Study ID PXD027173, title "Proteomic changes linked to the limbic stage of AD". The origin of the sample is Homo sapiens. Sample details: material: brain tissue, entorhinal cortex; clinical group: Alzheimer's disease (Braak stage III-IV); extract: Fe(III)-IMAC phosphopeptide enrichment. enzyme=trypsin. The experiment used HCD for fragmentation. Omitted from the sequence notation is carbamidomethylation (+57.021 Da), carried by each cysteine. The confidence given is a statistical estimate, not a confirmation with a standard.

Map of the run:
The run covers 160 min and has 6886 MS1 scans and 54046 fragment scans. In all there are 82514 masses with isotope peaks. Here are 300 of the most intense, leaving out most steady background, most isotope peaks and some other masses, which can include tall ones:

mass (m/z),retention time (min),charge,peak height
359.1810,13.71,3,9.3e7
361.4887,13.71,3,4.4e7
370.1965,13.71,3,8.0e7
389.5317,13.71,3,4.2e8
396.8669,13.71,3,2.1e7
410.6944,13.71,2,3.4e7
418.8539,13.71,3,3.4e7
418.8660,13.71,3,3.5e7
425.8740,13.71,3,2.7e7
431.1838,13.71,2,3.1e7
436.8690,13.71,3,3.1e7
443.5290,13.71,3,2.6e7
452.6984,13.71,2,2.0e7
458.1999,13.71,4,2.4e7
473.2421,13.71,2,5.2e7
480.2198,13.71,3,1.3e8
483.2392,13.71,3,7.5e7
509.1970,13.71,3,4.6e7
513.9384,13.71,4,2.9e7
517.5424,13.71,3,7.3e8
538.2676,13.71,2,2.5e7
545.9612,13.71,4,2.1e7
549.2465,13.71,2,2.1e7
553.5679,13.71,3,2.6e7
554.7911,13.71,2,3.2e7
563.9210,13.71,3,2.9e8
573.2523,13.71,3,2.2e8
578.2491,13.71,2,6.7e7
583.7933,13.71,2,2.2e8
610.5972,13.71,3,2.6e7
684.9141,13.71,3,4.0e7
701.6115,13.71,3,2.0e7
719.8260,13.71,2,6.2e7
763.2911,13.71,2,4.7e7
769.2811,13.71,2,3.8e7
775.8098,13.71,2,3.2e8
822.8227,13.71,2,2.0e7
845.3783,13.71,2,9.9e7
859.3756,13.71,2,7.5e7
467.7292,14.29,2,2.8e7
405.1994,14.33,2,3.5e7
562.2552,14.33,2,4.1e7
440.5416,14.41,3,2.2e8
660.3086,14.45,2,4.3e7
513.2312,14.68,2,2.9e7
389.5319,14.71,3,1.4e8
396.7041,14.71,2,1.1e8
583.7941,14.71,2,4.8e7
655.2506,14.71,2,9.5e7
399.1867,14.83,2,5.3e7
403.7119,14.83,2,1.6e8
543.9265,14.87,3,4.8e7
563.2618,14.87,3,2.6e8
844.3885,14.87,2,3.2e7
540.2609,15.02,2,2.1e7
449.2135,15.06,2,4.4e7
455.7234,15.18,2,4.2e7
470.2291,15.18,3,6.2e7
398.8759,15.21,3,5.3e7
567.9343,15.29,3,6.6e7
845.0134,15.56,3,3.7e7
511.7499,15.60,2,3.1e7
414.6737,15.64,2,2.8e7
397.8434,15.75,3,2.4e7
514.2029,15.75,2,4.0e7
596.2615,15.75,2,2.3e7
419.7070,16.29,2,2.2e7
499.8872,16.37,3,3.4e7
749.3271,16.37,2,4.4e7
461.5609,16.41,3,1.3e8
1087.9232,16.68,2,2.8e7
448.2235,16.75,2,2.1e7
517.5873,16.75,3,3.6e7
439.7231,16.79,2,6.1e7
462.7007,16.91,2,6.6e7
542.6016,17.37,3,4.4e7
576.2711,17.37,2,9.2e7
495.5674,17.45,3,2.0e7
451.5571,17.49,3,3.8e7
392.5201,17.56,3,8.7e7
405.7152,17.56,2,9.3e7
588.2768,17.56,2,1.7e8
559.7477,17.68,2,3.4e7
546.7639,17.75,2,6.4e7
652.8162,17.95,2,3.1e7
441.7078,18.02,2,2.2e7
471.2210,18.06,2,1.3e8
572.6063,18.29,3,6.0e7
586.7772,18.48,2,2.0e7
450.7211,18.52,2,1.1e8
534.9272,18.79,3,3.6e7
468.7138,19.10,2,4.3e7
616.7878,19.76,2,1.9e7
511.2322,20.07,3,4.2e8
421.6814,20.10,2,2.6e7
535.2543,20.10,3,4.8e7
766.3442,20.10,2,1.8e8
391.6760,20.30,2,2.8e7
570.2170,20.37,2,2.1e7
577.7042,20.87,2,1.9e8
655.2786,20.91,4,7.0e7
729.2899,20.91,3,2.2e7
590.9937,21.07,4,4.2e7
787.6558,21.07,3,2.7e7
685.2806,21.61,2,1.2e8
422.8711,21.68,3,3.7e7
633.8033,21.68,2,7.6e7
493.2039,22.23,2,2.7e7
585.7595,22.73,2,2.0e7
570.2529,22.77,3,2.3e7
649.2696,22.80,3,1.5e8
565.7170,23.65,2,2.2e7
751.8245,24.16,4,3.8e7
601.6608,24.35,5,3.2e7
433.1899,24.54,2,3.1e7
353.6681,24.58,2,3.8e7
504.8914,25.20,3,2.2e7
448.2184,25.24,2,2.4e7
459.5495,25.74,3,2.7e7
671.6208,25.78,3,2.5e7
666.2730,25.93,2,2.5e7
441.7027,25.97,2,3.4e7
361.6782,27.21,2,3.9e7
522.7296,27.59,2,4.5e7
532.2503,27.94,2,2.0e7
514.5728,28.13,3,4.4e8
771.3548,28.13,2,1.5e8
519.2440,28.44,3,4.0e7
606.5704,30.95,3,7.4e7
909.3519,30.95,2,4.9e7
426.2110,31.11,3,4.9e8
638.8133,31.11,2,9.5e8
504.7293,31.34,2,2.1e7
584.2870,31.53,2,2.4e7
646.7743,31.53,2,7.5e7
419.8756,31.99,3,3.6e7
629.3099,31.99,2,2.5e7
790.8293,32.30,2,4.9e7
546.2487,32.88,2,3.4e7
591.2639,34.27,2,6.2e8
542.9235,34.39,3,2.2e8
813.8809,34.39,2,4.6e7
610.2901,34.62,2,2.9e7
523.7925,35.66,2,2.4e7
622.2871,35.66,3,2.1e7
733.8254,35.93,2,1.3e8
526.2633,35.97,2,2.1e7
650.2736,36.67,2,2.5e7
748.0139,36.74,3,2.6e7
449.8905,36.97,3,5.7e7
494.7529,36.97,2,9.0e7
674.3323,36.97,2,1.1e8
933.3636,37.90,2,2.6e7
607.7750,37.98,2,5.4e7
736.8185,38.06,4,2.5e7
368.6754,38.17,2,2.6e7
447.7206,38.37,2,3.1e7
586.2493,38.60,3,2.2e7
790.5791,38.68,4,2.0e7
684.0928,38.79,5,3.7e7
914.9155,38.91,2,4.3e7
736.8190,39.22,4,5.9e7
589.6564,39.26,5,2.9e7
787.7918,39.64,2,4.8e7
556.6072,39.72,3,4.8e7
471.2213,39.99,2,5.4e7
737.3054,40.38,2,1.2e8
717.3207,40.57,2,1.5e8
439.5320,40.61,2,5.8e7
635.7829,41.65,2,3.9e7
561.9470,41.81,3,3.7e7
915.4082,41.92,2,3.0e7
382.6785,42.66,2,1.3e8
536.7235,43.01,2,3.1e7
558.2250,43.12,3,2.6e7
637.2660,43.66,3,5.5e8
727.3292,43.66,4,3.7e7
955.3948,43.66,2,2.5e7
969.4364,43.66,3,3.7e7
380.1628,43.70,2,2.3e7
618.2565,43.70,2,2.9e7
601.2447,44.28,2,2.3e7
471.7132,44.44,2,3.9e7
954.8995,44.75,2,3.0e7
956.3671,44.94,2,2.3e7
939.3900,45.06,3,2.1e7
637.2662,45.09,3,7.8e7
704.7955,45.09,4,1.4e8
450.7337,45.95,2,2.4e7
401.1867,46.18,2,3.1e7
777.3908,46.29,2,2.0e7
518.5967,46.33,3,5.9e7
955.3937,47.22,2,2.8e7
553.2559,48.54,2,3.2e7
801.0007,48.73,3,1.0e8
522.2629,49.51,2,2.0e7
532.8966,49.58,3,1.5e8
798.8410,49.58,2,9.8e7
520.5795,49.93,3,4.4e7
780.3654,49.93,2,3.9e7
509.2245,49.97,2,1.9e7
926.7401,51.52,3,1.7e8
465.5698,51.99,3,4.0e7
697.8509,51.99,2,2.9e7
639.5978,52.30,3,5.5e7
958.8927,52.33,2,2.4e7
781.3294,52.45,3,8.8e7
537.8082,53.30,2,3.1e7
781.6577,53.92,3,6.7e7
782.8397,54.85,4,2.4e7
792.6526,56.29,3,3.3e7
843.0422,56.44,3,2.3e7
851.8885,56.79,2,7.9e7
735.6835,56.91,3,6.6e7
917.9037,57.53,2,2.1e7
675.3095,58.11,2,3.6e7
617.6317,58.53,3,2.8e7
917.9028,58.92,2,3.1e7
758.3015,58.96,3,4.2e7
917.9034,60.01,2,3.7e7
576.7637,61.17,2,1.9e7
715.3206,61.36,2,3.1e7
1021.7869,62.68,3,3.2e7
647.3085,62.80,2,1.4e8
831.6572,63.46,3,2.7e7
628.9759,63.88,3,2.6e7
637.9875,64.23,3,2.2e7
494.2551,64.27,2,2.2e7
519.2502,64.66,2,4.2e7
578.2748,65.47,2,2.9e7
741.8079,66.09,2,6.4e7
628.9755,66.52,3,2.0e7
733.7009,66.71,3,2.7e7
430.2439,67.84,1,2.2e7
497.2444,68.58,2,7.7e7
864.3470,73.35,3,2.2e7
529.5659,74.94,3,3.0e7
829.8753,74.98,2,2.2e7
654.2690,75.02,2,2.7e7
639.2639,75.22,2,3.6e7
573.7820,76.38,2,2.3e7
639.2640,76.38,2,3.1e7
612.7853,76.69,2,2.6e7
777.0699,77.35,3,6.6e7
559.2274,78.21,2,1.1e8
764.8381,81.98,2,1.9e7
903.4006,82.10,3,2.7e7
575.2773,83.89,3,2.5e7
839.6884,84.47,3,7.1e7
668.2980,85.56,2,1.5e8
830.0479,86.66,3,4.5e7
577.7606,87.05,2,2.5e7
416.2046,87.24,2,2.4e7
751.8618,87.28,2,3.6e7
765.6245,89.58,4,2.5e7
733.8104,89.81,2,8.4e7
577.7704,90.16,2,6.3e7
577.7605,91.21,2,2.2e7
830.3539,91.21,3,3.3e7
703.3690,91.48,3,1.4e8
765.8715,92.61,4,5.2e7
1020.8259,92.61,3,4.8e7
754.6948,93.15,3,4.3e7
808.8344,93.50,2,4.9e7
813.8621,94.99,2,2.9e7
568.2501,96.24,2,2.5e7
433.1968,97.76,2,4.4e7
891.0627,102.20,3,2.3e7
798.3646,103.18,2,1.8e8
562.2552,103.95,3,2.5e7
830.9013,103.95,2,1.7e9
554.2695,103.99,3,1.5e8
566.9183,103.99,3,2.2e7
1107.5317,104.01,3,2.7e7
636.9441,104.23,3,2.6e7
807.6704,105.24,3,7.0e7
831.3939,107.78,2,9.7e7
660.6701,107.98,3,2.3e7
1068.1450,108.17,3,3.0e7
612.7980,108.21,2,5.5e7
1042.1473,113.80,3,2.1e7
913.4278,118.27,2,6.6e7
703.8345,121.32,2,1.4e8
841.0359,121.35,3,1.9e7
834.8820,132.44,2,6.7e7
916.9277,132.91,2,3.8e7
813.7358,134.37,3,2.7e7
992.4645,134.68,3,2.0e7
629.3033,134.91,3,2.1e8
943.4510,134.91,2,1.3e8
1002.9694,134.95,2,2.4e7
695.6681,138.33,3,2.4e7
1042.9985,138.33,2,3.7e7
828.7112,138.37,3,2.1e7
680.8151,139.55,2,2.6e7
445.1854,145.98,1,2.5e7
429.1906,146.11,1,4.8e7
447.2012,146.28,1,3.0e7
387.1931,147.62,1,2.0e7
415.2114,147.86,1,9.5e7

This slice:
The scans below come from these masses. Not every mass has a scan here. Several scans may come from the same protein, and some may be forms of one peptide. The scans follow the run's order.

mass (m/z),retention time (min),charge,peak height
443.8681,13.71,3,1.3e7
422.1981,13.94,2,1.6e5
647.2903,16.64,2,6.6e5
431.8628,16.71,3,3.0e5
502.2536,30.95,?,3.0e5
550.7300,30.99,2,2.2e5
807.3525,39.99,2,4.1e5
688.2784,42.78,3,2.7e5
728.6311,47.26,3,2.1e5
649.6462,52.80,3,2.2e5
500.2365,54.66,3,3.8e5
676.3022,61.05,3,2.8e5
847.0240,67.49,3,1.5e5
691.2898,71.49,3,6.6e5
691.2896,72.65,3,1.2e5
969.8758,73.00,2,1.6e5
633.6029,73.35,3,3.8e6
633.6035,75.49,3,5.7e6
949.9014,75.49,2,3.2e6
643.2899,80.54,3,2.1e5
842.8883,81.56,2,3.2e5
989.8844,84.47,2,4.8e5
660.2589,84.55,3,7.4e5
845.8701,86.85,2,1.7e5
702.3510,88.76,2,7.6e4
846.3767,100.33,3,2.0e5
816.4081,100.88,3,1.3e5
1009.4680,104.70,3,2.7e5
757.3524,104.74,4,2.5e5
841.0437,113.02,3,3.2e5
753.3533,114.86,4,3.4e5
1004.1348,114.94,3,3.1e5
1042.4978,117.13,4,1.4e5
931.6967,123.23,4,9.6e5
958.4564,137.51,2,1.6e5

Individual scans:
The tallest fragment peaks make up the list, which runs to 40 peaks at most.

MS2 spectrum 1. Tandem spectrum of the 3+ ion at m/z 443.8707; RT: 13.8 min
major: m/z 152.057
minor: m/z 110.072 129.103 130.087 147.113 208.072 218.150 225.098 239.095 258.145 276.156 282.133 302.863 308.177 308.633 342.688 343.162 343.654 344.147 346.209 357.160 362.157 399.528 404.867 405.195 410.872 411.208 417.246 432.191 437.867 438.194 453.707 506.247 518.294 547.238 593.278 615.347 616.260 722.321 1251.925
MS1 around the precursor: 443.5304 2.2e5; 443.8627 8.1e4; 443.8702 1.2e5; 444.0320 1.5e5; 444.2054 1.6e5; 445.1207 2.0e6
Peptide call: KKS[+79.9663]PSESTEEK, secure, 98%
Protein: PH and SEC7 domain-containing protein 3 (PSD3, Q9NYI0)
Peaks accounted for:
- b2²⁺, 129.103
- prec-NH3³⁺, 438.194
- y5, 593.278
- y1, 147.113
- y1-NH3, 130.087
- y2-H2O, 258.145
- y2, 276.156
- y4, 506.247
- y3, 405.195
- prec-H3PO4³⁺, 411.208
- y8²⁺, 453.707
- y6, 722.321
- prec-H2O³⁺, 437.867

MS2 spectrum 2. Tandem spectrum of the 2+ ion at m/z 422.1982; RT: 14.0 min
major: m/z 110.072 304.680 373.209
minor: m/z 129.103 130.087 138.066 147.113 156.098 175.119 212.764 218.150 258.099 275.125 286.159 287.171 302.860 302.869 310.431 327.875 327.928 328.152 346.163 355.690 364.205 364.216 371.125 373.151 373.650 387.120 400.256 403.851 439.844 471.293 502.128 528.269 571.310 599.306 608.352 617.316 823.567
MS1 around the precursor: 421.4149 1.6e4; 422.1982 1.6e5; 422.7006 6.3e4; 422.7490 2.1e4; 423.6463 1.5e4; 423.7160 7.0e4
Peptide call: HHAIS[+79.9663]AK, secure, 99%
Protein: Calnexin (CANX, P27824)
Peaks accounted for:
- prec-H3PO4²⁺, 373.209
- H immonium, 110.072
- y6-H3PO4²⁺, 304.680
- y5-H3PO4, 471.293
- y6-H3PO4, 608.352
- y1-H2O, 129.103
- b2, 275.125
- y1, 147.113
- b6-H3PO4, 599.306
- y1-NH3, 130.087
- y2, 218.150
- y3-H3PO4, 287.171
- b5-H3PO4, 528.269
- b3-H2O, 328.152
- y4-H3PO4, 400.256
- b3, 346.163

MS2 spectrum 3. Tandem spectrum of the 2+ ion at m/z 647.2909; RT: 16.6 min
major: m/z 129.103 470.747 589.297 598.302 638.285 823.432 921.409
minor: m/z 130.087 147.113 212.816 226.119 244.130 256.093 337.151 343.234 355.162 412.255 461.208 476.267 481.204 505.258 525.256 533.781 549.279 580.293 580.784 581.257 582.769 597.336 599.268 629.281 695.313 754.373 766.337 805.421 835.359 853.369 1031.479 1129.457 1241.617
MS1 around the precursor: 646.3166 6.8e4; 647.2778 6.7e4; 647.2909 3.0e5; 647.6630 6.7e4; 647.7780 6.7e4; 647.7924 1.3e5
Peptide call: EDKPEGQS[+79.9663]PVK, secure, 99%
Protein: (E3-independent) E2 ubiquitin-conjugating enzyme (UBE2O, Q9C0C9)
Peaks accounted for:
- y5, 638.285
- y1-H2O, 129.103
- y8, 921.409
- y8-H3PO4, 823.432
- prec-H3PO4²⁺, 598.302
- y1, 147.113
- y9²⁺, 525.256
- y3, 343.234
- y9-H3PO4²⁺, 476.267
- int. DK, 244.130
- b3-H2O, 355.162
- y6, 695.313
- y1-NH3, 130.087
- y10²⁺, 582.769
- y6-H3PO4, 597.336
- b8-H3PO4, 853.369
- y10-H3PO4²⁺, 533.781
- b5-H2O, 581.257
- y4-H3PO4, 412.255
- y8²⁺, 461.208
- b5, 599.268
- b10-H2O, 1129.457
- b7-H2O, 766.337

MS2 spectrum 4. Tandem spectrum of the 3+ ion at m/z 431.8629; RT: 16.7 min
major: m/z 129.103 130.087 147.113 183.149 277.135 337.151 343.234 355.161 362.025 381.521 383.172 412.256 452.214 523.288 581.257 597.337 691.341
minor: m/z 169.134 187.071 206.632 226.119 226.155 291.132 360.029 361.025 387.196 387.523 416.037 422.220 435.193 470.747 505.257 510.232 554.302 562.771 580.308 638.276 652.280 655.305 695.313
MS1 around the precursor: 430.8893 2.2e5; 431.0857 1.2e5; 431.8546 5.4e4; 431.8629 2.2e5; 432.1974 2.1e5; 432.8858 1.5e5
The same neutral mass as scan 3, in a different charge state and at about the same time. Recurring here: that scan's y1, y3 and y6.
Peptide call: EDKPEGQS[+79.9663]PVK, probable, 90%
Protein: (E3-independent) E2 ubiquitin-conjugating enzyme (UBE2O, Q9C0C9)
Peaks accounted for:
- y1-H2O, 129.103
- y1, 147.113
- b4-H2O, 452.214
- y3, 343.234
- y4-H3PO4, 412.256
- y1-NH3, 130.087
- b3-H2O, 355.161
- b5-H2O, 581.257
- y6-H3PO4, 597.337
- y6, 695.313
- y4-H3PO4²⁺, 206.632
- b6-H2O, 638.276
- int. KP, 226.155
- y4, 510.232
- b5-H2O²⁺, 291.132
- int. EG, 187.071

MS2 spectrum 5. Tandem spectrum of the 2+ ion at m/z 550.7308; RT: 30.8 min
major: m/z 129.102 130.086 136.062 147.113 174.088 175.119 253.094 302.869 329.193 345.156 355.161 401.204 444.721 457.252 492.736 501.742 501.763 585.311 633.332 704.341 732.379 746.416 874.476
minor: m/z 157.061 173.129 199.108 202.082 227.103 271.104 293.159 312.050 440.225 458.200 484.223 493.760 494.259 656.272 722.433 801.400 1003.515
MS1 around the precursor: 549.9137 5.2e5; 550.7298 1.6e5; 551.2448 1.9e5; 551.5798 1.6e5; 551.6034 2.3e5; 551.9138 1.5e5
Peptide call: NSS[+79.9663]FQQPGR, secure, 99%
Protein: Isoform 3 of Microtubule-associated protein RP/EB family member 2 (MAPRE2, Q15555-3)
Peaks accounted for:
- y3, 329.193
- y6, 732.379
- y4, 457.252
- y7-H3PO4²⁺, 401.204
- y5, 585.311
- prec-H3PO4²⁺, 501.742
- y8-H3PO4²⁺, 444.721
- y1, 175.119
- a2, 174.088
- b2, 202.082
- y7-H3PO4, 801.400
- b3-H3PO4, 271.104
- y4-NH3, 440.225
- y5²⁺, 293.159

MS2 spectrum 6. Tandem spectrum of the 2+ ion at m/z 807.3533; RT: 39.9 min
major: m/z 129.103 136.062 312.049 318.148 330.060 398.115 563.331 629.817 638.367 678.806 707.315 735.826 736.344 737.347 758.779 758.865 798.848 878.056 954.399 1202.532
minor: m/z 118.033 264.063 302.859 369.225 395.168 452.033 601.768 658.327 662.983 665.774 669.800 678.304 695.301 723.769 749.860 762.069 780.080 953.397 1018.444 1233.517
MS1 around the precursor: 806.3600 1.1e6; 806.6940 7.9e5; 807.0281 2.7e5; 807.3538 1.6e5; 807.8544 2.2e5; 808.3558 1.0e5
Peptide call: SGGGPGPSGS[+79.9663]ETPPPPR, outside chance, 25%; else SGGGPGPSGSET[+79.9663]PPPPR, outside chance, 20%; else SGGGPGPS[+79.9663]GSETPPPPR, outside chance, 10%; else another sequence or form, uncertain, 45%
Localization is not certain.
Protein: Inositol-trisphosphate 3-kinase B (ITPKB, P27987), if the peptide is right
Fragments explained for the leading candidate:
- y5, 563.331
- prec-NH3²⁺, 798.848
- y3, 369.225
- b12-H3PO4, 953.397
- y13-NH3²⁺, 669.800
- b6-H2O, 395.168
- y13²⁺, 678.304

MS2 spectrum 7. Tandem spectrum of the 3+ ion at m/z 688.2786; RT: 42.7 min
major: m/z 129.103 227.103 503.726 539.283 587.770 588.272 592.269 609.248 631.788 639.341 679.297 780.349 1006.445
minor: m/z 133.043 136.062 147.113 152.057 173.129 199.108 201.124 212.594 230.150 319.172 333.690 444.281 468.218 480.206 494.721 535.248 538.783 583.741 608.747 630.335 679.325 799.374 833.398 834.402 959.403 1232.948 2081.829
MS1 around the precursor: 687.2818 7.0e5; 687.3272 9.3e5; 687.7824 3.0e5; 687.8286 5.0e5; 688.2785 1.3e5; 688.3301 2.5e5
Peptide call: TKS[+79.9663]WGEQCPETSGTDSGR, probable, 85%; else another sequence or form, outside chance, 15%
Protein: Inositol-trisphosphate 3-kinase B (ITPKB, P27987)
Peaks accounted for:
- y8, 780.349
- y10, 1006.445
- y10²⁺, 503.726
- y7, 679.297
- y6, 592.269
- b8-H3PO4, 959.403
- y10-H2O²⁺, 494.721
- b2, 230.150
- b7-H3PO4, 799.374
- y3, 319.172
- C(cam) immonium, 133.043
- b8-H3PO4²⁺, 480.206
- y11²⁺, 583.741
- y5, 535.248

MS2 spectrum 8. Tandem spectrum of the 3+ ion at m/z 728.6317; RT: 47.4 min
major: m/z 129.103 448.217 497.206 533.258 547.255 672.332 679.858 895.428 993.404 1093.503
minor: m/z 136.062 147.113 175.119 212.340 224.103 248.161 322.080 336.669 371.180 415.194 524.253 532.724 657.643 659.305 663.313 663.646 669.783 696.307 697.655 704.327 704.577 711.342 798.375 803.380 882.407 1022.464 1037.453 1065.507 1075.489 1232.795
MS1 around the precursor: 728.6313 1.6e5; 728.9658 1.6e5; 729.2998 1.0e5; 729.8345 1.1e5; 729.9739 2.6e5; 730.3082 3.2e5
Peptide call: EERPGAAGGGAS[+79.9663]APGS[+79.9663]PEEAAR, probable, 90%
Protein: Protocadherin-8 (PCDH8, O95206)
Peaks accounted for:
- y9²⁺, 497.206
- y9-H3PO4, 895.428
- b13-H3PO4, 1093.503
- y6, 672.332
- b13-H3PO4²⁺, 547.255
- y9, 993.404
- y9-H3PO4²⁺, 448.217
- y7-H3PO4²⁺, 371.180
- int. PGS[+79.9663], 322.080
- y8-H3PO4, 798.375
- b10, 882.407
- b3, 415.194
- b12-H3PO4, 1022.464
- y6²⁺, 336.669
- y10²⁺, 532.724
- b7, 711.342
- y1, 175.119

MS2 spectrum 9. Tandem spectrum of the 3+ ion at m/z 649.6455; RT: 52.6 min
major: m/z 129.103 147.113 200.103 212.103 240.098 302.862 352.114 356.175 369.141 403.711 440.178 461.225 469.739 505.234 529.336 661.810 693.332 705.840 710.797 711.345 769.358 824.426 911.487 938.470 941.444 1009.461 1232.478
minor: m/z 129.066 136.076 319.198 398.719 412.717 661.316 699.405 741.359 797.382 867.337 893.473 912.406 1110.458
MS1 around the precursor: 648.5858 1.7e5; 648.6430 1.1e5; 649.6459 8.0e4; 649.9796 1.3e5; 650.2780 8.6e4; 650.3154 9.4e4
Peptide call: KSHSSPSLNPDTS[+79.9663]PITAK, favoured, 80%; else KSHSSPSLNPDT[+79.9663]SPITAK, outside chance, 5%
Localization is not certain.
Protein: PH and SEC7 domain-containing protein 3 (PSD3, Q9NYI0)
Fragments explained for the leading candidate:
- y9²⁺, 505.234
- y9, 1009.461
- b9, 938.470
- y1-H2O, 129.103
- y5, 529.336
- b9²⁺, 469.739
- b8, 824.426
- b7, 711.345
- y9-H3PO4, 911.487
- b9-NH3²⁺, 461.225
- b8-H2O²⁺, 403.711
- y1, 147.113
- b7²⁺, 356.175
- b4-NH3²⁺, 212.103
- b7-H2O, 693.332
- y3, 319.198
- y7-H3PO4, 699.405
- b8²⁺, 412.717
- y8, 912.406
- y7, 797.382

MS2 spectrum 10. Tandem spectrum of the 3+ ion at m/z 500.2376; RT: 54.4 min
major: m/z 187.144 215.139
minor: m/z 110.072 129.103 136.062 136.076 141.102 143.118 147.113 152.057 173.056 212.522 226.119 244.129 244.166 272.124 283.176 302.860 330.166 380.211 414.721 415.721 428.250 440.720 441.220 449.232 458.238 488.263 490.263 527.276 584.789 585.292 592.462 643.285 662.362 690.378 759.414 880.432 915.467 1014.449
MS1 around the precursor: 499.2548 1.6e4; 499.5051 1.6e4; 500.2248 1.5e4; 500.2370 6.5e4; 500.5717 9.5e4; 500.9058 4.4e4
Peptide call: TLN[+0.9840]GVS[+79.9663]SPPHPSPK, probable, 85%; else another sequence or form, outside chance, 15%
Protein: Protein phosphatase 1 regulatory subunit 12C (PPP1R12C, Q9BZL4)
Peaks accounted for:
- a2, 187.144
- b2, 215.139
- y2, 244.166
- y1-H2O, 129.103
- y7, 759.414
- y4, 428.250
- int. N[+0.9840]GV, 272.124
- y9-H3PO4²⁺, 458.238
- y7²⁺, 380.211
- y9-H3PO4, 915.467
- y8-H2O²⁺, 414.721
- y6, 662.362
- int. N[+0.9840]G, 173.056
- H immonium, 110.072
- b3, 330.166
- y1, 147.113

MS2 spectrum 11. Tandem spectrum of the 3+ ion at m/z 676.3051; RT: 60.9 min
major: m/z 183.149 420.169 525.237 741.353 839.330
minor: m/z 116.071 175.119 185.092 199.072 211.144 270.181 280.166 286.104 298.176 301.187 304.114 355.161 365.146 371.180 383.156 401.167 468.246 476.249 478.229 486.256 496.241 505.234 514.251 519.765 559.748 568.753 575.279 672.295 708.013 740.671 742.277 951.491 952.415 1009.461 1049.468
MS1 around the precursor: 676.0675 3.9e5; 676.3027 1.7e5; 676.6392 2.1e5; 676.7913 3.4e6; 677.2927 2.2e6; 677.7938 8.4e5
Peptide call: KSHSS[+79.9663]PSLNPDTS[+79.9663]PITAK, outside chance, 20%; else KSHSS[+79.9663]PSLNPDTSPIT[+79.9663]AK, outside chance, 5%; else KSHS[+79.9663]SPSLNPDTS[+79.9663]PITAK, outside chance, 5%; else KS[+79.9663]HSSPSLNPDTS[+79.9663]PITAK, outside chance, 5%; else another sequence or form, favoured, 65%
Localization is not certain.
Protein: PH and SEC7 domain-containing protein 3 (PSD3, Q9NYI0), if the peptide is right
Fragments explained for the leading candidate:
- y3-H2O, 301.187
- b5²⁺, 304.114
- y9²⁺, 505.234
- y9, 1009.461

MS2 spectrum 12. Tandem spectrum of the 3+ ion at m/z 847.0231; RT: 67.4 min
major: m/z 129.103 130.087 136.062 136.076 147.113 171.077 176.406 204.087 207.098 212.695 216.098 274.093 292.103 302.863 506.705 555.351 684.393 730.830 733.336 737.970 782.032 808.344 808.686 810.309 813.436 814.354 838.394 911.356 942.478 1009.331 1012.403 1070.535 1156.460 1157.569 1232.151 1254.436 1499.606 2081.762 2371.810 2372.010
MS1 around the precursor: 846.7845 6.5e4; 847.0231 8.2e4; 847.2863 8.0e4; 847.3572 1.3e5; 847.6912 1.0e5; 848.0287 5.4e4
Peptide call: unknown

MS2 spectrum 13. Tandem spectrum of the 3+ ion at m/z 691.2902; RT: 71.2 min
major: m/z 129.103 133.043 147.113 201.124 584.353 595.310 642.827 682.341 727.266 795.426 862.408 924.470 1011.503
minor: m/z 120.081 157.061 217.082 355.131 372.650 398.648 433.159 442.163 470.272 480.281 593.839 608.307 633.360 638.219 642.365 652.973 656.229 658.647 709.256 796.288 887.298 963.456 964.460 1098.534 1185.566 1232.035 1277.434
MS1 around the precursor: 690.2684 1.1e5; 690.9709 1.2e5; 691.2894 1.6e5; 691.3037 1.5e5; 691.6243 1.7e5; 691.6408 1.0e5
Peptide call: KS[+79.9663]SDASACSSSEISDSFVK, uncertain, 55%; else KSS[+79.9663]DASACSSSEISDSFVK, uncertain, 45%
Localization is not certain.
Protein: Isoform 6 of cAMP-dependent protein kinase catalytic subunit beta (PRKACB, P22694-6)
Fragments explained for the leading candidate:
- y6, 682.341
- y7, 795.426
- C(cam) immonium, 133.043
- y9, 1011.503
- b7, 727.266
- y8, 924.470
- y1-H2O, 129.103
- y1, 147.113
- int. IS, 201.124
- y5, 595.310
- y4, 480.281
- y10, 1098.534
- int. SE, 217.082
- b6-H2O, 638.219
- b8, 887.298
- y11, 1185.566
- b6, 656.229
- b7-H2O, 709.256
- F immonium, 120.081
- b12, 1277.434

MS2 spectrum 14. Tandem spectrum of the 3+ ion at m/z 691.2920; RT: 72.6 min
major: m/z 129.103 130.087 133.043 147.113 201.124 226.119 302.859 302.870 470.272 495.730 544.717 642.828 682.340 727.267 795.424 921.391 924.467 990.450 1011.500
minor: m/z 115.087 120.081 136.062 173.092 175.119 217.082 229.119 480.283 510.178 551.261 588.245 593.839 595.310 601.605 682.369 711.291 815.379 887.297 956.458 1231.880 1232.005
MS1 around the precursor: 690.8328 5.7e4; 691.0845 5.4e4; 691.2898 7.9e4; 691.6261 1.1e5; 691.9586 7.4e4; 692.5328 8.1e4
Peptide call: KS[+79.9663]SDASACSSSEISDSFVK, uncertain, 45%; else KSS[+79.9663]DASACSSSEISDSFVK, outside chance, 30%; else KSSDAS[+79.9663]ACSSSEISDSFVK, outside chance, 20%
Localization is not certain.
Protein: Isoform 6 of cAMP-dependent protein kinase catalytic subunit beta (PRKACB, P22694-6)
Fragments explained for the leading candidate:
- y6, 682.340
- y7, 795.424
- y1, 147.113
- y9, 1011.500
- C(cam) immonium, 133.043
- y1-H2O, 129.103
- y8, 924.467
- y1-NH3, 130.087
- b7, 727.267
- b8, 887.297
- y4, 480.283
- F immonium, 120.081
- y5, 595.310

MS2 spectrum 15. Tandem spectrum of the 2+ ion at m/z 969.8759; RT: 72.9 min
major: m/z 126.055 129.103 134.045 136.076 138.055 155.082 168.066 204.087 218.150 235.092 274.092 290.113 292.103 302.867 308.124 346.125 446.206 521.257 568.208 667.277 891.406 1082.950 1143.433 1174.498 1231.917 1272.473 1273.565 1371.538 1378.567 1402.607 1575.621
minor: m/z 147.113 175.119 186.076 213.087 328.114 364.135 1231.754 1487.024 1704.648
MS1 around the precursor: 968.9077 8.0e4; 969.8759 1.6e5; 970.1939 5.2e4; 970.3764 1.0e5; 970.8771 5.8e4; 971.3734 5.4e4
Peptide call: GSYMEVEDNRS[+79.9663]QVETD, secure, 98%
Protein: Aquaporin-4 (AQP4, P55087)
Peaks accounted for:
- Y immonium, 136.076
- b3-H2O, 290.113
- y2, 235.092
- b5, 568.208
- b3, 308.124
- y1, 134.045
- y3-H2O, 346.125
- y11-H3PO4, 1273.565
- y9, 1143.433
- y11, 1371.538
- b13, 1575.621
- b6, 667.277
- y12-H3PO4, 1402.607
- y10-H3PO4, 1174.498
- b12-H3PO4, 1378.567
- y10, 1272.473
- y3, 364.135
- b14, 1704.648

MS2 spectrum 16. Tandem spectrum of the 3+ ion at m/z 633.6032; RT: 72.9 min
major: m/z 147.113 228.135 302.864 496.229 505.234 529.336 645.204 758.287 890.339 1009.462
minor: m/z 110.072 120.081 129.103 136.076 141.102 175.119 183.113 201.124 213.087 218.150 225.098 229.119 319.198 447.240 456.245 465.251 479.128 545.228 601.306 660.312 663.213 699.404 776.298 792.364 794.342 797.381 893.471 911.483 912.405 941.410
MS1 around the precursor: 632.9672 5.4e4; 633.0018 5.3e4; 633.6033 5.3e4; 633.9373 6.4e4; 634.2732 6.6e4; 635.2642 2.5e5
Peptide call: SHSS[+79.9663]PSLNPDTS[+79.9663]PITAK, favoured, 70%; else SHS[+79.9663]SPSLNPDTS[+79.9663]PITAK, outside chance, 15%; else SHSS[+79.9663]PSLNPDT[+79.9663]SPITAK, outside chance, 10%
Localization is not certain.
Protein: PH and SEC7 domain-containing protein 3 (PSD3, Q9NYI0)
Fragments explained for the leading candidate:
- y9²⁺, 505.234
- b6-H2O, 645.204
- y9, 1009.462
- b8, 890.339
- y9-H2O²⁺, 496.229
- b7-H2O, 758.287
- y5, 529.336
- int. LN, 228.135
- y1, 147.113
- y9-H3PO4, 911.483
- int. PD, 213.087
- y1-H2O, 129.103
- y3, 319.198
- y9-H3PO4²⁺, 456.245
- y7-H3PO4, 699.404
- b6, 663.213
- y2-NH3, 201.124
- b7, 776.298
- y2, 218.150
- y8, 912.405
- b2, 225.098
- b4, 479.128
- b8-H3PO4, 792.364
- y14²⁺, 794.342
- H immonium, 110.072
- y7, 797.381

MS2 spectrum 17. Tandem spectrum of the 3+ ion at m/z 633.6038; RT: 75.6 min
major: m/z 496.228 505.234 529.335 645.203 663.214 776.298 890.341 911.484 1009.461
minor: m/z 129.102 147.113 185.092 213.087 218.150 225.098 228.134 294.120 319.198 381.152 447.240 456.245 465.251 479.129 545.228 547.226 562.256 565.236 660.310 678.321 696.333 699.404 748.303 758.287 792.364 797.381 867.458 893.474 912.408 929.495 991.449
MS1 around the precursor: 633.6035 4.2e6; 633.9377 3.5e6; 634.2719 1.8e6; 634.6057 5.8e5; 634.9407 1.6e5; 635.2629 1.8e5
Peptide call: SHSS[+79.9663]PSLNPDTS[+79.9663]PITAK, uncertain, 50%; else SHS[+79.9663]SPSLNPDTS[+79.9663]PITAK, uncertain, 45%
Localization is not certain.
Protein: PH and SEC7 domain-containing protein 3 (PSD3, Q9NYI0)
Fragments explained for the leading candidate:
- y9²⁺, 505.234
- y9, 1009.461
- b8, 890.341
- b6, 663.214
- b6-H2O, 645.203
- y5, 529.335
- y9-H3PO4, 911.484
- y9-H2O²⁺, 496.228
- b7, 776.298
- int. PD, 213.087
- b4-H3PO4, 381.152
- b7-H3PO4, 678.321
- b8-H3PO4, 792.364
- b2, 225.098
- y3, 319.198
- y7, 797.381
- b7-H2O, 758.287
- y8, 912.408
- y7-H3PO4, 699.404
- y9-H3PO4²⁺, 456.245
- b4, 479.129
- y9-H2O, 991.449
- y1, 147.113
- int. LN, 228.134
- y2, 218.150
- b6-H3PO4, 565.236
- y10²⁺, 562.256
- y1-H2O, 129.102
- b3-H2O, 294.120
- y6, 696.333
- a7, 748.303
- int. PS, 185.092

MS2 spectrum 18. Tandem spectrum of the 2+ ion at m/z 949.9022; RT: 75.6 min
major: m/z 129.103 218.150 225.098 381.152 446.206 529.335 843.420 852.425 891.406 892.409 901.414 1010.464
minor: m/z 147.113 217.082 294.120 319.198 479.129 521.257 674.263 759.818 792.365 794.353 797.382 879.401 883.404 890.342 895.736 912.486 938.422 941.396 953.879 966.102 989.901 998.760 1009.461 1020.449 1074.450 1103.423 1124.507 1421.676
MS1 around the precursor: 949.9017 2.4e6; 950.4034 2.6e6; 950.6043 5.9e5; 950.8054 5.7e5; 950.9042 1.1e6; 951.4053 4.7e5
Peptide call: SHSS[+79.9663]PSLNPDTS[+79.9663]PITAK, uncertain, 45%; else SHS[+79.9663]SPSLNPDTS[+79.9663]PITAK, outside chance, 35%; else SHSS[+79.9663]PSLNPDT[+79.9663]SPITAK, outside chance, 10%; else SHS[+79.9663]SPSLNPDT[+79.9663]SPITAK, outside chance, 5%
Localization is not certain.
Protein: PH and SEC7 domain-containing protein 3 (PSD3, Q9NYI0)
Fragments explained for the leading candidate:
- b2, 225.098
- b4-H3PO4, 381.152
- y2, 218.150
- y9 13C, 1010.464
- y5, 529.335
- y1-H2O, 129.103
- b8, 890.342
- y9, 1009.461
- b3-H2O, 294.120
- y3, 319.198
- prec-NH3²⁺, 941.396
- y1, 147.113
- b4, 479.129
- y7, 797.382
- b8-H3PO4, 792.365

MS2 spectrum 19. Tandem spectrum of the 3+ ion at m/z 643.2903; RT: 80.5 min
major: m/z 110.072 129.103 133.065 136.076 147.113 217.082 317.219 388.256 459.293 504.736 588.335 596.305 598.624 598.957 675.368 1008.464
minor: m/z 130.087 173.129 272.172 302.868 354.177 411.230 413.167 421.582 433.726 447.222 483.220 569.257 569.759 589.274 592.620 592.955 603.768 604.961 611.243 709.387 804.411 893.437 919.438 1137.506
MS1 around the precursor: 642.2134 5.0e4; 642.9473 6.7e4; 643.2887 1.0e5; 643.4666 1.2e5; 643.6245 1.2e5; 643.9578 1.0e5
Peptide call: EGGKELLS[+79.9663]N[+0.9840]DESEAAGLK, probable, 85%; else another sequence or form, outside chance, 15%
Protein: PH and SEC7 domain-containing protein 3 (PSD3, Q9NYI0)
Peaks accounted for:
- y7, 675.368
- y5, 459.293
- b6-H2O, 596.305
- y1-H2O, 129.103
- y3, 317.219
- y6, 588.335
- y4, 388.256
- y1, 147.113
- int. ES, 217.082
- b5-H2O, 483.220
- b7-H2O, 709.387
- y9, 919.438
- y8, 804.411
- y1-NH3, 130.087
- b4-H2O, 354.177

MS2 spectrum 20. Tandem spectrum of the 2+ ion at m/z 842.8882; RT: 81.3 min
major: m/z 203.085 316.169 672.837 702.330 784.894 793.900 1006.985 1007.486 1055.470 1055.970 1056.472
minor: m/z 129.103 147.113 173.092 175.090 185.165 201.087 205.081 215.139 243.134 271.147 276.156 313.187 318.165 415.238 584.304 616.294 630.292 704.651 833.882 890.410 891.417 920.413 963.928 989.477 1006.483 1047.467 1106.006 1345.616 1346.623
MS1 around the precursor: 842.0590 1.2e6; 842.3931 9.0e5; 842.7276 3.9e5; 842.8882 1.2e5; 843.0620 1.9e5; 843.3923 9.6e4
Peptide call: none found

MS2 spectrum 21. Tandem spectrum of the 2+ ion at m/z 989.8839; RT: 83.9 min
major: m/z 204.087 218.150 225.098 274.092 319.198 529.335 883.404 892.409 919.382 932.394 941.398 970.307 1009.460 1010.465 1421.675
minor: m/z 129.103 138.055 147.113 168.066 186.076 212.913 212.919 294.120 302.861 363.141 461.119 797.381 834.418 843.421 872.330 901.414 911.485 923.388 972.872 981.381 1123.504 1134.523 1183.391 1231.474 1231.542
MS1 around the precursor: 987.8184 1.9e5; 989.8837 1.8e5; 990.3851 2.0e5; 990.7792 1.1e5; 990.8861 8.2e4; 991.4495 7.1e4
Peptide call: SHS[+79.9663]S[+79.9663]PSLNPDTS[+79.9663]PITAK, favoured, 75%; else SHS[+79.9663]S[+79.9663]PSLNPDT[+79.9663]SPITAK, outside chance, 10%; else S[+79.9663]HSS[+79.9663]PSLNPDTS[+79.9663]PITAK, outside chance, 10%
Localization is not certain.
Protein: PH and SEC7 domain-containing protein 3 (PSD3, Q9NYI0)
Fragments explained for the leading candidate:
- y5, 529.335
- y3, 319.198
- b8, 970.307
- b2, 225.098
- y9, 1009.460
- y2, 218.150
- y1-H2O, 129.103
- b4-H3PO4, 461.119
- y7, 797.381
- y10, 1123.504
- b8-H3PO4, 872.330
- y9-H3PO4, 911.485
- b3-H3PO4, 294.120
- y1, 147.113

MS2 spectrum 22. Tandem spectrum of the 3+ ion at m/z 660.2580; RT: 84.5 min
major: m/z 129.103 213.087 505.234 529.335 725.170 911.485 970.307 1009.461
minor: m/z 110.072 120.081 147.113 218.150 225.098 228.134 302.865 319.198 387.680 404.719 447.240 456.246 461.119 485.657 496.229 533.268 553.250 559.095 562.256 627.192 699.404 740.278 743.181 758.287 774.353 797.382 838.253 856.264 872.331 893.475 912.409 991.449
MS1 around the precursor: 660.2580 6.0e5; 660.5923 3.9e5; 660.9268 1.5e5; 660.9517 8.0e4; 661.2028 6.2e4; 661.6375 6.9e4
Peptide call: SHS[+79.9663]S[+79.9663]PSLNPDTS[+79.9663]PITAK, probable, 85%; else SHS[+79.9663]S[+79.9663]PSLNPDT[+79.9663]SPITAK, outside chance, 10%
Localization is not certain.
Protein: PH and SEC7 domain-containing protein 3 (PSD3, Q9NYI0)
Fragments explained for the leading candidate:
- y9²⁺, 505.234
- y9, 1009.461
- b6-H2O, 725.170
- b8, 970.307
- y5, 529.335
- y1-H2O, 129.103
- int. PD, 213.087
- y9-H3PO4, 911.485
- y9-H2O²⁺, 496.229
- b7-H2O, 838.253
- b6, 743.181
- b7, 856.264
- y3, 319.198
- y7, 797.382
- b8-H3PO4, 872.331
- y7-H3PO4, 699.404
- y10²⁺, 562.256
- int. LN, 228.134
- y9-H3PO4²⁺, 456.246
- y1, 147.113
- y8, 912.409
- y9-H2O, 991.449
- b4-H3PO4, 461.119
- b7-H3PO4, 758.287
- y2, 218.150
- b8²⁺, 485.657
- b2, 225.098
- H immonium, 110.072
- y10-H2O²⁺, 553.250
- b4, 559.095

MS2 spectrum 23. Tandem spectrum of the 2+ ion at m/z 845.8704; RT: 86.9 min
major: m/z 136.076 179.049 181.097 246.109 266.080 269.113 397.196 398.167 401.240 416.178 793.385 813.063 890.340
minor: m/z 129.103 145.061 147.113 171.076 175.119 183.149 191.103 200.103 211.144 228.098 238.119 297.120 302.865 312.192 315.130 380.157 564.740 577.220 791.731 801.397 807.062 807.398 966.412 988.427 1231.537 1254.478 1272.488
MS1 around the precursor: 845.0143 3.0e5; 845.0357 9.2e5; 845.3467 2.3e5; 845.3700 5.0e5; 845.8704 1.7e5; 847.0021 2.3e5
Peptide call: SHSS[+79.9663]PSLNPDTSPITA, outside chance, 25%; else SHSSPS[+79.9663]LNPDTSPITA, outside chance, 20%; else S[+79.9663]HSSPSLNPDTSPITA, outside chance, 10%; else SHS[+79.9663]SPSLNPDTSPITA, outside chance, 5%; else another sequence or form, uncertain, 40%
Localization is not certain.
Protein: PH and SEC7 domain-containing protein 3 (PSD3, Q9NYI0), if the peptide is right
Fragments explained for the leading candidate:
- b8, 890.340
- y4, 401.240
- y2, 191.103
- y8, 801.397
- b12-H2O, 1272.488

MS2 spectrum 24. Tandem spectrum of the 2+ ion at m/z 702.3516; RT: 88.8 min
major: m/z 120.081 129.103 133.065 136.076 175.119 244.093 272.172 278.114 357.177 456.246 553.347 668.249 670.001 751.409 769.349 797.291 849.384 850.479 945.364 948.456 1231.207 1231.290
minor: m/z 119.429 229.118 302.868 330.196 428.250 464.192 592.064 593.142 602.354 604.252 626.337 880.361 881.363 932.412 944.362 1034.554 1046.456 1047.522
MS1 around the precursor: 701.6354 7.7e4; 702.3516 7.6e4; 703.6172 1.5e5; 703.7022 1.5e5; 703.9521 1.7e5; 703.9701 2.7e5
Peptide call: LDQVVES[+79.9663]PAIPR, secure, 99%
Protein: Ankyrin-1 (ANK1, P16157)
Peaks accounted for:
- y2, 272.172
- b3, 357.177
- y8, 948.456
- y5, 553.347
- y8-H3PO4, 850.479
- b4, 456.246
- y7, 849.384
- y1, 175.119
- y7-H3PO4, 751.409
- int. DQ, 244.093
- b2, 229.118
- a4, 428.250
- y9, 1047.522
- b10-H3PO4, 1034.554

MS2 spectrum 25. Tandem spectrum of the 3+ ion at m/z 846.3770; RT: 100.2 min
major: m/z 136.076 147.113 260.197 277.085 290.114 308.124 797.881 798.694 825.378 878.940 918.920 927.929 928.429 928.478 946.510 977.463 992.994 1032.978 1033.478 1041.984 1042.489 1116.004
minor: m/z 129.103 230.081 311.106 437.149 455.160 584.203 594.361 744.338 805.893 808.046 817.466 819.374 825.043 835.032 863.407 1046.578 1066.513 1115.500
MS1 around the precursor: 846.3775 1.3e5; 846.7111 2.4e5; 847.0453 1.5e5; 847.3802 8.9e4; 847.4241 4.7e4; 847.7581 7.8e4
Peptide call: GSYM[+15.9949]EVEDNRS[+79.9663]QVETDDLILK, secure, 99%
Protein: Aquaporin-4 (AQP4, P55087)
Peaks accounted for:
- Y immonium, 136.076
- y17²⁺ 13C, 1042.489
- y8, 946.510
- y15²⁺ 13C, 928.429
- prec-CH4SO³⁺ 13C, 825.378
- b3-H2O, 290.114
- y2, 260.197
- y18²⁺ 13C, 1116.004
- y17-NH3²⁺, 1033.478
- y16²⁺, 977.463
- y1, 147.113
- y15²⁺, 927.929
- y15-H2O²⁺, 918.920
- b3, 308.124
- y17-H3PO4²⁺, 992.994
- y17²⁺, 1041.984
- y15-H3PO4²⁺, 878.940
- y17-H2O²⁺, 1032.978
- int. M[+15.9949]E, 277.085
- y16-H3PO4²⁺, 928.478
- y14²⁺, 863.407
- y7, 817.466
- y18²⁺, 1115.500
- prec-CH4SO³⁺, 825.043
- b4, 455.160
- int. YM[+15.9949], 311.106
- y18-H3PO4²⁺, 1066.513
- b5, 584.203
- y13²⁺, 805.893
- y1-H2O, 129.103
- b4-H2O, 437.149

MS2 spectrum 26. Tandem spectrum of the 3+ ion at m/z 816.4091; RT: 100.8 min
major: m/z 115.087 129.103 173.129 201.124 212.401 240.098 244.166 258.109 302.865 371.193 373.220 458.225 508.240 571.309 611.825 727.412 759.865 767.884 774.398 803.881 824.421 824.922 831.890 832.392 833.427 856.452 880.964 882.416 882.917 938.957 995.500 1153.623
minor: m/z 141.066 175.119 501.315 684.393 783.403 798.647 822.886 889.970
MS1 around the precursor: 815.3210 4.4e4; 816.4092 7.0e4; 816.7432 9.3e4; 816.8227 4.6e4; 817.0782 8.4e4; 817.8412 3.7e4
Peptide call: TVEQLLTGSPTS[+79.9663]PTVEPEKPTR, probable, 95%
Protein: (E3-independent) E2 ubiquitin-conjugating enzyme (UBE2O, Q9C0C9)
Peaks accounted for:
- a2, 173.129
- y16²⁺ 13C, 882.917
- y16²⁺, 882.416
- b2, 201.124
- y13²⁺, 759.865
- y6, 727.412
- y11-H3PO4²⁺, 611.825
- y17²⁺, 938.957
- int. EQ, 258.109
- y7, 856.452
- y15²⁺ 13C, 832.392
- y10, 1153.623
- b5, 571.309
- y16-H3PO4²⁺, 833.427
- int. EQL, 371.193
- y3, 373.220
- int. EQ-H2O, 240.098
- y18²⁺, 995.500
- y15²⁺, 831.890
- b4, 458.225
- b6, 684.393
- y17-H3PO4²⁺, 889.970
- y15-H2O²⁺, 822.886
- y4, 501.315
- y1, 175.119

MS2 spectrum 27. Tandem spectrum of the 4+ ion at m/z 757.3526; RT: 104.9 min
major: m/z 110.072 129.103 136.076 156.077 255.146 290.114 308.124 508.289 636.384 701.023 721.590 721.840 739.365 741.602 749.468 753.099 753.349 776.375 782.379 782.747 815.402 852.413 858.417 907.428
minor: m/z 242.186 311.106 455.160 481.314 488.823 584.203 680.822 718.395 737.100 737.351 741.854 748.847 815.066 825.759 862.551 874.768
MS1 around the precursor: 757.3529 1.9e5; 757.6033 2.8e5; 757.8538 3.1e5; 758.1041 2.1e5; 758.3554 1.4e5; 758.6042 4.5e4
Compared with scan 25, this peptide measures about 489.27 Da heavier. Recurring here: that scan's b3, b4 and b5. Moved by the same mass: scan 25's y1 to 636.384 (y6 here), y2 to 749.468 (y7 here).
Peptide call: GSYM[+15.9949]EVEDNRS[+79.9663]QVETDDLILKPGVVH, probable, 85%; else GSYM[+15.9949]EVEDNRSQVET[+79.9663]DDLILKPGVVH, outside chance, 5%
Localization is not certain.
Protein: Aquaporin-4 (AQP4, P55087)
Fragments explained for the leading candidate:
- y1, 156.077
- Y immonium, 136.076
- y5, 508.289
- y7, 749.468
- b3-H2O, 290.114
- y6, 636.384
- y2, 255.146
- prec-NH3⁴⁺, 753.099
- b3, 308.124
- prec-NH3⁴⁺ 13C, 753.349
- H immonium, 110.072
- y8, 862.551
- y13²⁺, 718.395
- b4, 455.160
- int. YM[+15.9949], 311.106
- int. LK, 242.186
- b5, 584.203
- y21³⁺, 815.066

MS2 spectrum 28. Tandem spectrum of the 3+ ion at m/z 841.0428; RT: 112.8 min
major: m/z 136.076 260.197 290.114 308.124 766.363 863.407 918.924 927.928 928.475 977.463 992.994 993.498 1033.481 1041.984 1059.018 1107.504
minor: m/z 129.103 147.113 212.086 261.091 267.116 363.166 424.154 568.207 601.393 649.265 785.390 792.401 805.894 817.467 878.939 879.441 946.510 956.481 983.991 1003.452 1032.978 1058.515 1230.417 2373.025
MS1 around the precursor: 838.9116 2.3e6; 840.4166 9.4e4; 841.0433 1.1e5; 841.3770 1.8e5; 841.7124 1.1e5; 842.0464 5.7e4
Compared with scan 25, the neutral mass is about 16.00 Da lighter. Recurring here: scan 25's y2, y7, y8, y13²⁺, y14²⁺, y15²⁺, y16²⁺ and y17²⁺. Moved by the same mass, divided by the ion's charge: that scan's b5 to 568.207, y18²⁺ to 1107.504.
Peptide call: GSYMEVEDNRS[+79.9663]QVETDDLILK, secure, 99%
Protein: Aquaporin-4 (AQP4, P55087)
Peaks accounted for:
- Y immonium, 136.076
- y16²⁺, 977.463
- b3-H2O, 290.114
- y17²⁺, 1041.984
- b3, 308.124
- y17-H3PO4²⁺ 13C, 993.498
- y18-H3PO4²⁺ 13C, 1059.018
- y17-H3PO4²⁺, 992.994
- y14²⁺, 863.407
- y2, 260.197
- y15²⁺, 927.928
- y16-H3PO4²⁺, 928.475
- y15-H2O²⁺, 918.924
- y18²⁺, 1107.504
- y17-H2O²⁺ 13C, 1033.481
- y15-H3PO4²⁺ 13C, 879.441
- y1, 147.113
- y8, 946.510
- y15-H3PO4²⁺, 878.939
- b5, 568.207
- y18-H3PO4²⁺, 1058.515
- y13²⁺, 805.894
- y17-H2O²⁺, 1032.978
- int. ME, 261.091
- int. YME, 424.154
- y5, 601.393
- y1-H2O, 129.103
- y7, 817.467
- b6-H2O, 649.265

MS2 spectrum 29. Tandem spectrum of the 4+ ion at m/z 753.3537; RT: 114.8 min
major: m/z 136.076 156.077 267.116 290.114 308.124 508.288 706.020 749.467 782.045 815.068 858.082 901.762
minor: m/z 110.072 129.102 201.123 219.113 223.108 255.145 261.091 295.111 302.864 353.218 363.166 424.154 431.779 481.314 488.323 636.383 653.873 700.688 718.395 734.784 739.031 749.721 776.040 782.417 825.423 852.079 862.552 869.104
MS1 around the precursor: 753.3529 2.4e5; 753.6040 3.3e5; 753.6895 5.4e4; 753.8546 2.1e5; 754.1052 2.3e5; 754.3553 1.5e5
Compared with scan 27, the neutral mass is about 16.00 Da lighter. The peaks in common include that scan's y1, y2, y5, y6, y7, y8, y13²⁺ and y21³⁺.
Peptide call: GSYMEVEDNRS[+79.9663]QVETDDLILKPGVVH, probable, 90%; else GS[+79.9663]YMEVEDNRSQVETDDLILKPGVVH, outside chance, 10%
Localization is not certain.
Protein: Aquaporin-4 (AQP4, P55087)
Fragments explained for the leading candidate:
- Y immonium, 136.076
- b3-H2O, 290.114
- y1, 156.077
- y5, 508.288
- b3, 308.124
- y7, 749.467
- y21³⁺, 815.068
- y22³⁺, 858.082
- y20³⁺, 782.045
- y23³⁺, 901.762
- int. YM-CO, 267.116
- y6, 636.383
- y8, 862.552
- int. ME, 261.091
- H immonium, 110.072
- y13²⁺, 718.395
- y19³⁺, 739.031
- int. YM, 295.111
- y2, 255.145
- int. PGVV, 353.218
- y9²⁺, 488.323
- y8²⁺, 431.779
- y12²⁺, 653.873
- int. YME, 424.154
- y18³⁺, 700.688

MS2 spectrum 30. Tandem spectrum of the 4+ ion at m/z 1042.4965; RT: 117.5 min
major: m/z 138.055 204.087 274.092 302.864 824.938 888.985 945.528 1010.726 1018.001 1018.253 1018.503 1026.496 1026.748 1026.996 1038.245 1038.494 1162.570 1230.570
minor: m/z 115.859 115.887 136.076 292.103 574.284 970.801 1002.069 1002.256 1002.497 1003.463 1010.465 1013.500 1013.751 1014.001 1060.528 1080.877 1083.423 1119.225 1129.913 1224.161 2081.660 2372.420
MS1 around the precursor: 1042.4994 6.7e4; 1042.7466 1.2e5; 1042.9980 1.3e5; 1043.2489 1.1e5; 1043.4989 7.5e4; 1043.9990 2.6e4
Peptide call: GSY[+79.9663]M[+15.9949]EVEDNRSQVETDDLILKPGVVHVIDVDRGEEK, outside chance, 30%; else GS[+79.9663]YM[+15.9949]EVEDNRSQVETDDLILKPGVVHVIDVDRGEEK, outside chance, 15%; else GSYM[+15.9949]EVEDNRS[+79.9663]QVETDDLILKPGVVHVIDVDRGEEK, outside chance, 15%; else another sequence or form, uncertain, 40%
Localization is not certain.
Protein: Aquaporin-4 (AQP4, P55087), if the peptide is right
Fragments explained for the leading candidate:
- prec-H3PO4⁴⁺ 13C2, 1018.503
- prec-H3PO4⁴⁺ 13C, 1018.253
- prec-CH4SO⁴⁺ 13C, 1026.748
- prec-NH3⁴⁺ 13C, 1038.494
- prec-CH4SO⁴⁺ 13C2, 1026.996
- prec-H3PO4⁴⁺, 1018.001
- y15²⁺, 824.938
- prec-NH3⁴⁺, 1038.245
- y17²⁺, 945.528
- prec-CH4SO⁴⁺, 1026.496
- y16²⁺, 888.985
- b26³⁺, 1003.463
- y9, 1060.528
- y22²⁺, 1224.161
- y18²⁺, 1002.069
- Y immonium, 136.076

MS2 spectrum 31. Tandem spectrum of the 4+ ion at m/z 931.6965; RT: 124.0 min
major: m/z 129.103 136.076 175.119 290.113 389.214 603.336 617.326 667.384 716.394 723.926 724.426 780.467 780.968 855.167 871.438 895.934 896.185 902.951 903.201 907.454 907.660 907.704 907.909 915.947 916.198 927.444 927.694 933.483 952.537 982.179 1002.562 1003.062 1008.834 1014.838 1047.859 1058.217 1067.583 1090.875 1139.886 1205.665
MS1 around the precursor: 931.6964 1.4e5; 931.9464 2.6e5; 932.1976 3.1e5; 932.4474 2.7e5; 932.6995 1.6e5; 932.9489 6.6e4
Peptide call: GS[+79.9663]YM[+15.9949]EVEDNRSQVETDDLILKPGVVHVIDVDR, uncertain, 50%; else GSYM[+15.9949]EVEDNRS[+79.9663]QVETDDLILKPGVVHVIDVDR, outside chance, 35%; else another sequence or form, outside chance, 15%
Localization is not certain.
Protein: Aquaporin-4 (AQP4, P55087)
Fragments explained for the leading candidate:
- y11, 1205.665
- prec-NH3⁴⁺ 13C, 927.694
- y18²⁺ 13C, 1003.062
- y11²⁺, 603.336
- Y immonium, 136.076
- prec-NH3⁴⁺, 927.444
- y12²⁺, 667.384
- y18²⁺, 1002.562
- y14²⁺ 13C, 780.968
- y13²⁺ 13C, 724.426
- y1, 175.119
- y6, 716.394
- b3-H3PO4, 290.113
- y14²⁺, 780.467
- y3, 389.214
- y13²⁺, 723.926
- y5, 617.326

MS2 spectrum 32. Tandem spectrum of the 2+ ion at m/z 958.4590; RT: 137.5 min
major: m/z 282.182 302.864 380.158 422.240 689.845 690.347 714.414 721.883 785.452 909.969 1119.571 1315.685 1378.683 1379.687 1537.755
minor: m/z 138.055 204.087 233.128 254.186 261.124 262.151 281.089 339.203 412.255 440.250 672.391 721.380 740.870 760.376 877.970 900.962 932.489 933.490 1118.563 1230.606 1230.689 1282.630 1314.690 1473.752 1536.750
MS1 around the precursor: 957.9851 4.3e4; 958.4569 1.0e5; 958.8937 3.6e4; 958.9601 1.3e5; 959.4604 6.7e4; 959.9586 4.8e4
Peptide call: S[+79.9663]LVGTPYWM[+15.9949]APELISR, secure, 99%
Protein: Serine/threonine-protein kinase PAK 4 (PAK4, O96013)
Peaks accounted for:
- y11, 1378.683
- y11²⁺, 689.845
- y7, 785.452
- y6, 714.414
- b3, 380.158
- b3-H3PO4, 282.182
- y9 13C, 1119.571
- y2, 262.151
- b5-H3PO4, 440.250
- y9, 1118.563
- b2, 281.089
- y13, 1536.750
- b4-H3PO4, 339.203
- y8, 932.489
- y11-CH4SO, 1314.690

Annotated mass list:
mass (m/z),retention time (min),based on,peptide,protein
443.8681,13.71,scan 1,KKS[+79.9663]PSESTEEK,PSD3
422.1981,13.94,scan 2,HHAIS[+79.9663]AK,CANX
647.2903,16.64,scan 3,EDKPEGQS[+79.9663]PVK,UBE2O
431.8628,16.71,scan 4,EDKPEGQS[+79.9663]PVK,UBE2O
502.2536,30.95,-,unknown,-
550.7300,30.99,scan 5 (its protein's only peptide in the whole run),NSS[+79.9663]FQQPGR,MAPRE2 (rests on one peptide)
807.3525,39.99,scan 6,SGGGPGPSGS[+79.9663]ETPPPPR (only a guess),"ITPKB, if the peptide is right"
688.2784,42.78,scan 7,TKS[+79.9663]WGEQCPETSGTDSGR,ITPKB
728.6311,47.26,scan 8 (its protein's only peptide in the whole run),EERPGAAGGGAS[+79.9663]APGS[+79.9663]PEEAAR,PCDH8 (rests on one peptide)
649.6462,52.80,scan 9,KSHSSPSLNPDTS[+79.9663]PITAK (site uncertain),PSD3
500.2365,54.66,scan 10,TLN[+0.9840]GVS[+79.9663]SPPHPSPK,PPP1R12C
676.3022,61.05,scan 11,KSHSS[+79.9663]PSLNPDTS[+79.9663]PITAK (only a guess),"PSD3, if the peptide is right"
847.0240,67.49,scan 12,unknown,-
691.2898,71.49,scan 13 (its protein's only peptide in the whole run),KS[+79.9663]SDASACSSSEISDSFVK (site uncertain),PRKACB (rests on one peptide)
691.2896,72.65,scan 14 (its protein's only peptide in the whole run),KS[+79.9663]SDASACSSSEISDSFVK (site uncertain),PRKACB (rests on one peptide)
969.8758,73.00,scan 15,GSYMEVEDNRS[+79.9663]QVETD,AQP4
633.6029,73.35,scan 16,SHSS[+79.9663]PSLNPDTS[+79.9663]PITAK (site uncertain),PSD3
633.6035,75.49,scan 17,SHSS[+79.9663]PSLNPDTS[+79.9663]PITAK (site uncertain),PSD3
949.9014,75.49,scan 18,SHSS[+79.9663]PSLNPDTS[+79.9663]PITAK (site uncertain),PSD3
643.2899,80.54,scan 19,EGGKELLS[+79.9663]N[+0.9840]DESEAAGLK,PSD3
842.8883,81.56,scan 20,unknown,-
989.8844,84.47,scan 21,SHS[+79.9663]S[+79.9663]PSLNPDTS[+79.9663]PITAK (site uncertain),PSD3
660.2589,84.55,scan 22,SHS[+79.9663]S[+79.9663]PSLNPDTS[+79.9663]PITAK (site uncertain),PSD3
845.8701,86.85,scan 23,SHSS[+79.9663]PSLNPDTSPITA (only a guess),"PSD3, if the peptide is right"
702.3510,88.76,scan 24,LDQVVES[+79.9663]PAIPR,ANK1
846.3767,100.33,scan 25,GSYM[+15.9949]EVEDNRS[+79.9663]QVETDDLILK,AQP4
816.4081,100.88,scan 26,TVEQLLTGSPTS[+79.9663]PTVEPEKPTR,UBE2O
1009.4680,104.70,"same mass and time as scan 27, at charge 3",GSYM[+15.9949]EVEDNRS[+79.9663]QVETDDLILKPGVVH (site uncertain),AQP4
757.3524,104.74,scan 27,GSYM[+15.9949]EVEDNRS[+79.9663]QVETDDLILKPGVVH (site uncertain),AQP4
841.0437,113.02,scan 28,GSYMEVEDNRS[+79.9663]QVETDDLILK,AQP4
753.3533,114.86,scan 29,GSYMEVEDNRS[+79.9663]QVETDDLILKPGVVH (site uncertain),AQP4
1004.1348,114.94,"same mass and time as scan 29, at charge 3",GSYMEVEDNRS[+79.9663]QVETDDLILKPGVVH (site uncertain),AQP4
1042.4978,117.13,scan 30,GSY[+79.9663]M[+15.9949]EVEDNRSQVETDDLILKPGVVHVIDVDRGEEK (only a guess),"AQP4, if the peptide is right"
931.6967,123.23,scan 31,GS[+79.9663]YM[+15.9949]EVEDNRSQVETDDLILKPGVVHVIDVDR (site uncertain),AQP4
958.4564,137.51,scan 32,S[+79.9663]LVGTPYWM[+15.9949]APELISR,PAK4

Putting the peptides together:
- Scans 1, 9, 16, 17, 18, 19, 21 and 22: 4 peptides of PH and SEC7 domain-containing protein 3 (PSD3, Q9NYI0). These scans cover residues 746-756 and 990-1025 of its 1048 residues. Scans 11 and 23 may belong here too.
- Scans 3, 4 and 26: 2 peptides of (E3-independent) E2 ubiquitin-conjugating enzyme (UBE2O, Q9C0C9). These scans cover residues 828-849 and 889-899 of its 1292 residues.
- Scans 15, 25, 27, 28, 29 and 31: 4 peptides of Aquaporin-4 (AQP4, P55087). These scans cover residues 275-306 of its 323 residues. Scan 30 may belong here too.